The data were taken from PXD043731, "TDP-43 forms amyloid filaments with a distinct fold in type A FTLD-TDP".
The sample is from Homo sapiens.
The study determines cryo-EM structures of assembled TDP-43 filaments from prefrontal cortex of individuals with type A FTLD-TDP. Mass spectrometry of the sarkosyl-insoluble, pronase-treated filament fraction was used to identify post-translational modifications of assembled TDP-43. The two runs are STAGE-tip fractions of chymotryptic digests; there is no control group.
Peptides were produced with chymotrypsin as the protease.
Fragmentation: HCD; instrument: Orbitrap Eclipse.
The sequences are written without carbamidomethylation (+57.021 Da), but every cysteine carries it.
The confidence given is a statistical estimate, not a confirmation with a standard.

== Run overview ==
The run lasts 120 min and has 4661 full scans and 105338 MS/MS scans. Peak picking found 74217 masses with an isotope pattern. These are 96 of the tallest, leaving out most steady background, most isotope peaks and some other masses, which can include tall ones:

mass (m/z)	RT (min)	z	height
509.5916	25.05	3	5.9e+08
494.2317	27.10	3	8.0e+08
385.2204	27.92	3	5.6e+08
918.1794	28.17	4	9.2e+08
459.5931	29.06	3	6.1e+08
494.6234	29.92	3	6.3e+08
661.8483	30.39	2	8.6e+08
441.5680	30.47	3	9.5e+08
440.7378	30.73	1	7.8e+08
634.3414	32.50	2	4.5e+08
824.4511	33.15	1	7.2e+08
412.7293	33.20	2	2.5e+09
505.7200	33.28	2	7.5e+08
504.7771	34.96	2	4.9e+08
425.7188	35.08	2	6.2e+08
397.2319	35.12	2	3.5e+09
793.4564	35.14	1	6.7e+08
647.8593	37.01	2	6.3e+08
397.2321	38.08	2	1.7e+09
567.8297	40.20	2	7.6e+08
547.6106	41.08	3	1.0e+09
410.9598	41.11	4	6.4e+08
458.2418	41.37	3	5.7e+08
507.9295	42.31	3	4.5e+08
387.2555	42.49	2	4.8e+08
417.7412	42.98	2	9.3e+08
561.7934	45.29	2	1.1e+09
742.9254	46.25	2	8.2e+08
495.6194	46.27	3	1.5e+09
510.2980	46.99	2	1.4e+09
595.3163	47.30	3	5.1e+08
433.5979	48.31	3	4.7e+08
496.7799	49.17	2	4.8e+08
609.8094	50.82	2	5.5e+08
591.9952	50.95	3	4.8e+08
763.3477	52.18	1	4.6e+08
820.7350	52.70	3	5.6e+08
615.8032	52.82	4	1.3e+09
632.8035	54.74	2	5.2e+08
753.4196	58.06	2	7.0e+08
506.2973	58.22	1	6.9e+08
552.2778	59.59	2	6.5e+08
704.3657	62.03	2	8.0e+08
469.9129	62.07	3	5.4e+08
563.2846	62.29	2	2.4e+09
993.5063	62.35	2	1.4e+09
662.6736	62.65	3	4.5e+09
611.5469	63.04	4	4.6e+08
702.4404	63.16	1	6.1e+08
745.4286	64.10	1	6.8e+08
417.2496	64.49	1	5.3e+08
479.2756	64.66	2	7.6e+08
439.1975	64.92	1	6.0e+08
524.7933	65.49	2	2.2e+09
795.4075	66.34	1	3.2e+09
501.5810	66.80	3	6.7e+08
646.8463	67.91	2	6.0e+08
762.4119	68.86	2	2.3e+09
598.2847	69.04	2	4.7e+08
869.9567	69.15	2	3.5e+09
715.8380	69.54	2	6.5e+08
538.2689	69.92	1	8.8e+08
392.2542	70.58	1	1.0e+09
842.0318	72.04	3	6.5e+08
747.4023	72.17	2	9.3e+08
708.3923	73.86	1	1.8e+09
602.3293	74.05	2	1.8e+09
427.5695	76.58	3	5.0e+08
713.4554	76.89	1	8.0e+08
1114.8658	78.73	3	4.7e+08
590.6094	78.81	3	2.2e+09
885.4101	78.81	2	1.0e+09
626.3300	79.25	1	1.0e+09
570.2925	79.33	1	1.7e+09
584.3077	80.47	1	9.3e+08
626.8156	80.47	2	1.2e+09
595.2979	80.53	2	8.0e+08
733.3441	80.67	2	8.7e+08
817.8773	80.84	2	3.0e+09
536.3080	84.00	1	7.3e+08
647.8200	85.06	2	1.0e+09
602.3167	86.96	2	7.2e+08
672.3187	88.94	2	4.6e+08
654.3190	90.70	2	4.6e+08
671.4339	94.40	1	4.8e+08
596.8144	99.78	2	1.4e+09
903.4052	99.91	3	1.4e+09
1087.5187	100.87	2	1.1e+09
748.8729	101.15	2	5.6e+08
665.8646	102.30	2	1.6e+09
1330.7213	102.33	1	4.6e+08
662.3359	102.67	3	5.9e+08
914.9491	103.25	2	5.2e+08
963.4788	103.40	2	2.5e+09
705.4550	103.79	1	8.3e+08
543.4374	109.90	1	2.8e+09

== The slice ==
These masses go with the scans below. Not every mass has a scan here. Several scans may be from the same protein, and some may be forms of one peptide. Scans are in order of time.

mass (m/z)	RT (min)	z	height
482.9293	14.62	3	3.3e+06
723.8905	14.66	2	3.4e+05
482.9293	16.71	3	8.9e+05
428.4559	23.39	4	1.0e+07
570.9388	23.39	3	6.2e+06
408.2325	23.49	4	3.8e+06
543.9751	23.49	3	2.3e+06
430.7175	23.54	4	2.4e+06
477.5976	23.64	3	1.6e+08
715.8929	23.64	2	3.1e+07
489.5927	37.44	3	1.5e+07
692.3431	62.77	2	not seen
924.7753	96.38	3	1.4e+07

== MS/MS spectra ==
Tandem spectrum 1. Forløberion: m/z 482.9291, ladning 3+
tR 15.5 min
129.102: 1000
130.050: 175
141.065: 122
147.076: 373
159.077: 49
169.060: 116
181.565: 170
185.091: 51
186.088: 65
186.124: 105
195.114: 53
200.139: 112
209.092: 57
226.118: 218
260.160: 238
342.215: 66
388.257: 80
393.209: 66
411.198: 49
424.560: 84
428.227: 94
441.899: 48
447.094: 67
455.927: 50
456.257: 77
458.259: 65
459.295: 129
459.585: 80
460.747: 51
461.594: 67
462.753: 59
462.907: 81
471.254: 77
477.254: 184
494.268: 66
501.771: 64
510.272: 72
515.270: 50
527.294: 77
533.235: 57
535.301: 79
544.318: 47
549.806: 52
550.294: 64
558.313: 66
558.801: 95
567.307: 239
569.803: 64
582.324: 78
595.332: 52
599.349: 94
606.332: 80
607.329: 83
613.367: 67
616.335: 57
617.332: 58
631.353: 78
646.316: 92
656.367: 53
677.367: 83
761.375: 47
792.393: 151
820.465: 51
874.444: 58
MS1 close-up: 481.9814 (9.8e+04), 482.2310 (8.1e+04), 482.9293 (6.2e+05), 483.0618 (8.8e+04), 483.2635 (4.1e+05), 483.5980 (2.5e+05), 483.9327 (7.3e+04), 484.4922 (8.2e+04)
Annotated peaks: 147.08 [y1]; 260.16 [y2]; 388.26 [y3]; 459.30 [y4]; 606.33 [y5]; 677.37 [y6]; 792.39 [y7]; 460.75 [y8 2+]; 567.31 [y10 2+]; 631.35 [y11 2+]; 186.09 [b2]; 428.23 [b4]; 527.29 [b5]; 130.05 [y1-NH3]; 613.37 [y6-CH4SO]; 501.77 [y9-NH3 2+]; 535.30 [y10-CH4SO 2+]; 599.35 [y11-CH4SO 2+]; 169.06 [b2-NH3]; 411.20 [b4-NH3]; 461.59 [precursor-CH4SO 3+]; 477.25 [precursor-NH3 3+]; 342.22 [int. KNV]; 456.26 [int. NKNV]
Call: ANKNVKDAM(+15.99)AKIQ
Conf.: 0.99
Other possibilities: none close

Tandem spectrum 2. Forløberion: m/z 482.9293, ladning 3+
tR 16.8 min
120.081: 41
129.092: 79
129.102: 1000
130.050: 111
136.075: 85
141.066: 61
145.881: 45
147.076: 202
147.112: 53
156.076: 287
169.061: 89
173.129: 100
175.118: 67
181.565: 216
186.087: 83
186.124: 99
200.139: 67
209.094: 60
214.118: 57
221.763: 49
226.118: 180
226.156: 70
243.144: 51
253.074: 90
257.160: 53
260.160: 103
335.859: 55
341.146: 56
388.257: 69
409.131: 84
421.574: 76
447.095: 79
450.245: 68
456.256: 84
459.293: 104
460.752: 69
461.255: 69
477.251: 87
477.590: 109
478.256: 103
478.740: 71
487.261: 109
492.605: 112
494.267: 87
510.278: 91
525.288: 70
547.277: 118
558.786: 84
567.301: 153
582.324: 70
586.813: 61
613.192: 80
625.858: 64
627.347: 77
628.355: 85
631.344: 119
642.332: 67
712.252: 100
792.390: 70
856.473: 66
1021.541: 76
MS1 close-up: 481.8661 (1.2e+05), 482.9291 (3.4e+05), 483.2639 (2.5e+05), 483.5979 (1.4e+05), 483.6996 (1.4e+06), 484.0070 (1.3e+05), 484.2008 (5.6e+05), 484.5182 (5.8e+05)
Same precursor as scan 1. The peaks in common include that scan's y1, y2, y3, y4, y7, y8 2+, y10 2+ and y11 2+.
Annotated peaks: 147.08 [y1]; 260.16 [y2]; 388.26 [y3]; 459.29 [y4]; 792.39 [y7]; 460.75 [y8 2+]; 510.28 [y9 2+]; 567.30 [y10 2+]; 631.34 [y11 2+]; 186.09 [b2]; 130.05 [y1-NH3]; 558.79 [y10-NH3 2+]; 169.06 [b2-NH3]; 642.33 [b12-NH3 2+]; 477.25 [precursor-NH3 3+]; 456.26 [int. NKNV]; 461.26 [y8 2+ iso1]; 477.59 [precursor-NH3 3+ iso1]
Call: ANKNVKDAM(+15.99)AKIQ
Conf.: 0.99
Other possibilities: none close

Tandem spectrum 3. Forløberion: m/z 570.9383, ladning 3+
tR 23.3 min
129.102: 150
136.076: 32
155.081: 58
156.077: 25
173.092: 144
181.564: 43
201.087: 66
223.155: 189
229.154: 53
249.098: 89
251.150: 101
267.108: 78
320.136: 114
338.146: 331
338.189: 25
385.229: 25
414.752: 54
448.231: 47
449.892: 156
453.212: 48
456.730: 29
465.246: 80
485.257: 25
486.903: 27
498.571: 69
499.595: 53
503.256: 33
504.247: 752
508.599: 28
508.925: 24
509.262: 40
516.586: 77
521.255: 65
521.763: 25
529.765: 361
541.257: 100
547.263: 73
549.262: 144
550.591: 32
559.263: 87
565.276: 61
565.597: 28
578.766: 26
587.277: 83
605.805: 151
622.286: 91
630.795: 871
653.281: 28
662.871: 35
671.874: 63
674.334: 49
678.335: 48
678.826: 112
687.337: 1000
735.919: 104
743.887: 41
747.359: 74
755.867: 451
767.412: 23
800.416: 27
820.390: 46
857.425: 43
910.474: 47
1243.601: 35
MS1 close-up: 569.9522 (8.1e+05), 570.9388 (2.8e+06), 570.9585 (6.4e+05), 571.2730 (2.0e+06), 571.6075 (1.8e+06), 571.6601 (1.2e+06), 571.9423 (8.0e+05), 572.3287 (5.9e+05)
Annotated peaks: 485.26 [y3]; 385.23 [y5 2+]; 465.25 [y6 2+]; 529.77 [y7 2+]; 587.28 [y8 2+]; 630.80 [y9 2+]; 687.34 [y10 2+]; 755.87 [y11 2+]; 504.25 [y11 3+]; 820.39 [y12 2+]; 547.26 [y12 3+]; 201.09 [b2]; 338.15 [b3]; 653.28 [b6]; 456.73 [y6-NH3 2+]; 521.26 [y7-NH3 2+]; 578.77 [y8-NH3 2+]; 622.29 [y9-NH3 2+]; 678.34 [y10-H2O 2+]; 678.83 [y10-NH3 2+]; 747.36 [y11-NH3 2+]; 320.14 [b3-H2O]; 173.09 [a2]; 223.16 [int. HI-CO]; 249.10 [int. EH-H2O]; 251.15 [int. HI]; 267.11 [int. EH]; 453.21 [int. HISD]; 136.08 [imm Y]
Call: AEHISDECKRRFY
Conf.: 0.99
Other possibilities: none close

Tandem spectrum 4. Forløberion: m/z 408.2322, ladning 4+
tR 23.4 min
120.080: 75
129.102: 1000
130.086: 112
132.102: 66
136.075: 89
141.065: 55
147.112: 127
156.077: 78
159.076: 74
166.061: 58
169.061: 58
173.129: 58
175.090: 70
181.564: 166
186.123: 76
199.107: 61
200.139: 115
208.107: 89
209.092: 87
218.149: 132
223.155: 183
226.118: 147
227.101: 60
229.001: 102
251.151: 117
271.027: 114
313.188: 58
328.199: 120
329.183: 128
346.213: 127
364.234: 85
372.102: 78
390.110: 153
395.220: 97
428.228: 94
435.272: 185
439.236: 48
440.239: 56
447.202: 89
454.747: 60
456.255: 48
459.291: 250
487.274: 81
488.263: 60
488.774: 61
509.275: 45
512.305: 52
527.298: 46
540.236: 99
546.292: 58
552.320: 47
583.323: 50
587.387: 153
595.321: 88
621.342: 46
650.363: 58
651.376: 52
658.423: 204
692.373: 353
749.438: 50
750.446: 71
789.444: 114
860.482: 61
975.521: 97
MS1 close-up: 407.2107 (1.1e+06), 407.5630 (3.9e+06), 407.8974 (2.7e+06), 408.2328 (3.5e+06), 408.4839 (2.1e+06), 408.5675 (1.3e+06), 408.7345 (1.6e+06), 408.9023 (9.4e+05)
Compared with scan 1, the neutral mass is about 183.13 Da heavier. The peaks in common include scan 1's b4 and b5. Moved by the same mass, divided by the ion's charge: that scan's y7 to 975.52 (y9 here), y8 2+ to 552.32 (y10 2+ here).
Annotated peaks: 147.11 [y1]; 218.15 [y2]; 346.21 [y3]; 459.29 [y4]; 587.39 [y5]; 658.42 [y6]; 975.52 [y9]; 488.26 [y9 2+]; 552.32 [y10 2+]; 428.23 [b4]; 527.30 [b5]; 328.20 [b6 2+]; 129.10 [y1-H2O]; 130.09 [y1-NH3]; 200.14 [y2-H2O]; 329.18 [y3-NH3]; 650.36 [y12-NH3 2+]; 169.06 [b2-NH3]; 509.28 [b5-H2O]; 313.19 [int. IQA]; 456.26 [int. NKNV]
Call: ANKNVKDAMAKIQAK
Conf.: 0.99
Other possibilities: none close

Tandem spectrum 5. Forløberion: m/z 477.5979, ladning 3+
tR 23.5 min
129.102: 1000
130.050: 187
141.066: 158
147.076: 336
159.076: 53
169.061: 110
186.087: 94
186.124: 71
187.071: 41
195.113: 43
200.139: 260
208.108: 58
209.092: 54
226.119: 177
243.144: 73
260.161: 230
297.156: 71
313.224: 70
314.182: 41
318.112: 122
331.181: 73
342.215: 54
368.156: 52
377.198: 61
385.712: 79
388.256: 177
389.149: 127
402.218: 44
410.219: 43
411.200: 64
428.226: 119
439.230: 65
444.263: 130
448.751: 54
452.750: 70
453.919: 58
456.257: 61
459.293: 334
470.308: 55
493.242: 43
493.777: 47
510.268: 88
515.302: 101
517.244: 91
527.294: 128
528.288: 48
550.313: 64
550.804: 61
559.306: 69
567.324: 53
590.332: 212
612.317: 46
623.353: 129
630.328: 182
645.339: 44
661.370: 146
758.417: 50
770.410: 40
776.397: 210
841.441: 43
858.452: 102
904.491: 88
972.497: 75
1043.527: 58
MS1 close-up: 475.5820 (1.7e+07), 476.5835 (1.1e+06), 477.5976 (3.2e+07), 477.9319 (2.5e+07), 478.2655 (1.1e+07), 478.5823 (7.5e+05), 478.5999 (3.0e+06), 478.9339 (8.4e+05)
Against scan 1, this peptide measures about 15.99 Da lighter. The peaks in common include that scan's b2, b4, b5, y1, y2, y3 and y4. Shifted by that mass, divided by the ion's charge: scan 1's y5 to 590.33, y6 to 661.37, y7 to 776.40, y8 2+ to 452.75, y10 2+ to 559.31.
Annotated peaks: 147.08 [y1]; 260.16 [y2]; 388.26 [y3]; 459.29 [y4]; 590.33 [y5]; 661.37 [y6]; 776.40 [y7]; 904.49 [y8]; 452.75 [y8 2+]; 559.31 [y10 2+]; 623.35 [y11 2+]; 453.92 [y12 3+]; 186.09 [b2]; 314.18 [b3]; 428.23 [b4]; 527.29 [b5]; 770.41 [b7]; 385.71 [b7 2+]; 972.50 [b9]; 1043.53 [b10]; 130.05 [y1-NH3]; 169.06 [b2-NH3]; 297.16 [b3-NH3]; 410.22 [b4-H2O]; 411.20 [b4-NH3]; 510.27 [b5-NH3]; 377.20 [b7-NH3 2+]; 159.08 [int. DA-CO]; 187.07 [int. DA]; 200.14 [int. AK]; 243.14 [int. NK]; 313.22 [int. AKI]; 318.11 [int. DAM]; 331.18 [int. MAK]; 342.22 [int. KNV]; 389.15 [int. DAMA]; 402.22 [int. AMAK]; 444.26 [int. MAKI]; 456.26 [int. NKNV]; 470.31 [int. KNVK]
Call: ANKNVKDAMAKIQ
Conf.: 0.99
Other possibilities: none close

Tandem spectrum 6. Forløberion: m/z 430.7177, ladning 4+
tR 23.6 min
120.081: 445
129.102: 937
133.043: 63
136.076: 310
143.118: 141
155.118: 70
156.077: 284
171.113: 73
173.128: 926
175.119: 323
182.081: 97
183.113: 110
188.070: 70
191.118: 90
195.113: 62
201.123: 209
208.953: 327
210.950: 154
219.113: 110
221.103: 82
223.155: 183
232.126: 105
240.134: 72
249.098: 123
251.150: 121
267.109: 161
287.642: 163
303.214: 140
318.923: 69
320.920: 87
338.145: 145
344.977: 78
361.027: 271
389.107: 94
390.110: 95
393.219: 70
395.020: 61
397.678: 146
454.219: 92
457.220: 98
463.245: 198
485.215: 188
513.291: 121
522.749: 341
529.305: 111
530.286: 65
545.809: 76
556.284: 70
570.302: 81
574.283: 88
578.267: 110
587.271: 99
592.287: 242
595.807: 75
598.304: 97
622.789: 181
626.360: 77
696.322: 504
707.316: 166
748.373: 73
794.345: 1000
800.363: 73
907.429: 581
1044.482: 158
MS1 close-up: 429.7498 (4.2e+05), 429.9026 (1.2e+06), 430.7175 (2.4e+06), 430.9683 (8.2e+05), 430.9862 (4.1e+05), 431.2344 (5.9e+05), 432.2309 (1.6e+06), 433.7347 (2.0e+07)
Annotated peaks: 175.12 [y1]; 303.21 [y2]; 463.25 [y3]; 232.13 [y3 2+]; 592.29 [y4]; 707.32 [y5]; 794.35 [y6]; 397.68 [y6 2+]; 907.43 [y7]; 454.22 [y7 2+]; 1044.48 [y8]; 522.75 [y8 2+]; 587.27 [y9 2+]; 622.79 [y10 2+]; 696.32 [y11 2+]; 574.28 [y4-H2O]; 287.64 [y4-H2O 2+]; 578.27 [y9-H2O 2+]; 173.13 [int. TV-CO]; 183.11 [int. TV-H2O]; 191.12 [int. FA-CO]; 201.12 [int. TV]; 219.11 [int. FA]; 223.16 [int. HI-CO]; 249.10 [int. EH-H2O]; 251.15 [int. HI]; 267.11 [int. EH]; 338.15 [int. AEH]; 485.22 [int. FAEH]; 120.08 [imm F]; 133.04 [imm C(cam)]
Call: KTVFAEHISDECKR
Conf.: 0.99
Other possibilities: none close

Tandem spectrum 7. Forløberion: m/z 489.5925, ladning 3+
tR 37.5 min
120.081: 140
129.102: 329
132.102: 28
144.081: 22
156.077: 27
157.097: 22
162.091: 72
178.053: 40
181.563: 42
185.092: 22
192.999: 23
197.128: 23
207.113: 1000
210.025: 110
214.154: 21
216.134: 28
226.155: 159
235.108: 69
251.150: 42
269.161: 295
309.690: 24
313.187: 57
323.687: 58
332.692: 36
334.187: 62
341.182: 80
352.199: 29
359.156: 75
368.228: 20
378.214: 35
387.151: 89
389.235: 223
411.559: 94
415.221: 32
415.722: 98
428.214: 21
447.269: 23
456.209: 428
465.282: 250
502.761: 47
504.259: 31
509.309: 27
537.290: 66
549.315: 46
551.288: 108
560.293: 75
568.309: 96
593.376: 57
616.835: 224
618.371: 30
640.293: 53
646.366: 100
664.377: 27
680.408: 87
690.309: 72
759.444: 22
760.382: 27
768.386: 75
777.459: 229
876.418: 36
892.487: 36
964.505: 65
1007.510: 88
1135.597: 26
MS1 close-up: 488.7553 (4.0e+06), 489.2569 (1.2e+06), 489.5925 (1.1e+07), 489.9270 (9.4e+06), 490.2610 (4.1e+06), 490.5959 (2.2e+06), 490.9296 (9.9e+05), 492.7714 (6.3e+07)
Annotated peaks: 132.10 [y1]; 269.16 [y2]; 368.23 [y3]; 465.28 [y4]; 593.38 [y5]; 680.41 [y6]; 777.46 [y7]; 389.24 [y7 2+]; 892.49 [y8]; 1007.51 [y9]; 504.26 [y9 2+]; 1135.60 [y10]; 568.31 [y10 2+]; 616.84 [y11 2+]; 411.56 [y11 3+]; 235.11 [b2]; 690.31 [b6]; 251.15 [y2-H2O]; 447.27 [y4-H2O]; 759.44 [y7-H2O]; 207.11 [a2]; 157.10 [int. PS-CO]; 185.09 [int. PS]; 197.13 [int. PV]; 216.13 [int. SK]; 226.16 [int. PK]; 313.19 [int. PSK]; 334.19 [int. PVH]; 341.18 [int. PKD]; 359.16 [int. KDD]; 428.21 [int. DPSK]; 456.21 [int. PKDD]; 509.31 [int. PSKPV]; 640.29 [int. PKDDPS]; 646.37 [int. PSKPVH]; 120.08 [imm F]
Call: SFPKDDPSKPVHL
Conf.: 0.99
Other possibilities: none close

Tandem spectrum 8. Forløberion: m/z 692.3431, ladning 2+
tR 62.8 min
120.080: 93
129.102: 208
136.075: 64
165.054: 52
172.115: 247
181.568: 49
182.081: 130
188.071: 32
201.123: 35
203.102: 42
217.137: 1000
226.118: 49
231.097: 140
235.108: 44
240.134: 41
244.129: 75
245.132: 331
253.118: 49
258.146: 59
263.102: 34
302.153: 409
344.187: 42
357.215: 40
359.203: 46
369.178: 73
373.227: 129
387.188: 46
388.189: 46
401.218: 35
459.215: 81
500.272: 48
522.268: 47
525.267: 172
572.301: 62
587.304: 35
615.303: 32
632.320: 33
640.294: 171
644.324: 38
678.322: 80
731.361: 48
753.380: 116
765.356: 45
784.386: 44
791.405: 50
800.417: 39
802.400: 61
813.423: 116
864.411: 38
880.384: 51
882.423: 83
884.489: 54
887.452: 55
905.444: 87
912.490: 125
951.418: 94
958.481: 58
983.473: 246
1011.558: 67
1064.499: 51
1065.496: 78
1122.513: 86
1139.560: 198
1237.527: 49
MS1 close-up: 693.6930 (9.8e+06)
Annotated peaks: 182.08 [y1]; 253.12 [y2]; 525.27 [y5]; 640.29 [y6]; 753.38 [y7]; 882.42 [y8]; 983.47 [y9]; 1139.56 [y11]; 245.13 [b2]; 302.15 [b3]; 401.22 [b4]; 235.11 [y2-H2O]; 864.41 [y8-H2O]; 217.14 [a2]; 373.23 [a4]; 201.12 [int. VT]; 203.10 [int. TE-CO]; 231.10 [int. TE]; 240.13 [int. GVT-H2O]; 244.13 [int. DK]; 258.15 [int. GVT]; 357.22 [int. IDK]; 387.19 [int. GVTE]; 136.08 [imm Y]
Call: MIGVTEIDKGSAY
Conf.: 0.99
Other possibilities: none close

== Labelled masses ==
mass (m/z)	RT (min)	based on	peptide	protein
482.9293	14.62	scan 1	ANKNVKDAM(+15.99)AKIQ	RTN4
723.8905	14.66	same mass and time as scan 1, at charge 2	ANKNVKDAM(+15.99)AKIQ	RTN4
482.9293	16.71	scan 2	ANKNVKDAM(+15.99)AKIQ	RTN4
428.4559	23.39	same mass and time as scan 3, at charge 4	AEHISDECKRRFY	RPL3
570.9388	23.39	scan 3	AEHISDECKRRFY	RPL3
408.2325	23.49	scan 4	ANKNVKDAMAKIQAK	RTN4
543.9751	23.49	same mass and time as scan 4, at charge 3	ANKNVKDAMAKIQAK	RTN4
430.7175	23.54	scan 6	KTVFAEHISDECKR	RPL3
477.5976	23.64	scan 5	ANKNVKDAMAKIQ	RTN4
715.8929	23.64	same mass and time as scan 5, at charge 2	ANKNVKDAMAKIQ	RTN4
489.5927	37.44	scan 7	SFPKDDPSKPVHL	RPL3
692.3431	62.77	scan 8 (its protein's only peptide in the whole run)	MIGVTEIDKGSAY	AGPAT4 (rests on one peptide)
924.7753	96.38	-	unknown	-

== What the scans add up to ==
- Scans 1, 2, 4 and 5: 2 peptides of Reticulon-4 (RTN4, Q9NQC3). These scans cover residues 1169-1183 of its 1192 residues.
- Scans 3, 6 and 7: 3 peptides of Large ribosomal subunit protein uL3 (RPL3, P39023). These scans cover residues 31-43 and 103-119 of its 403 residues.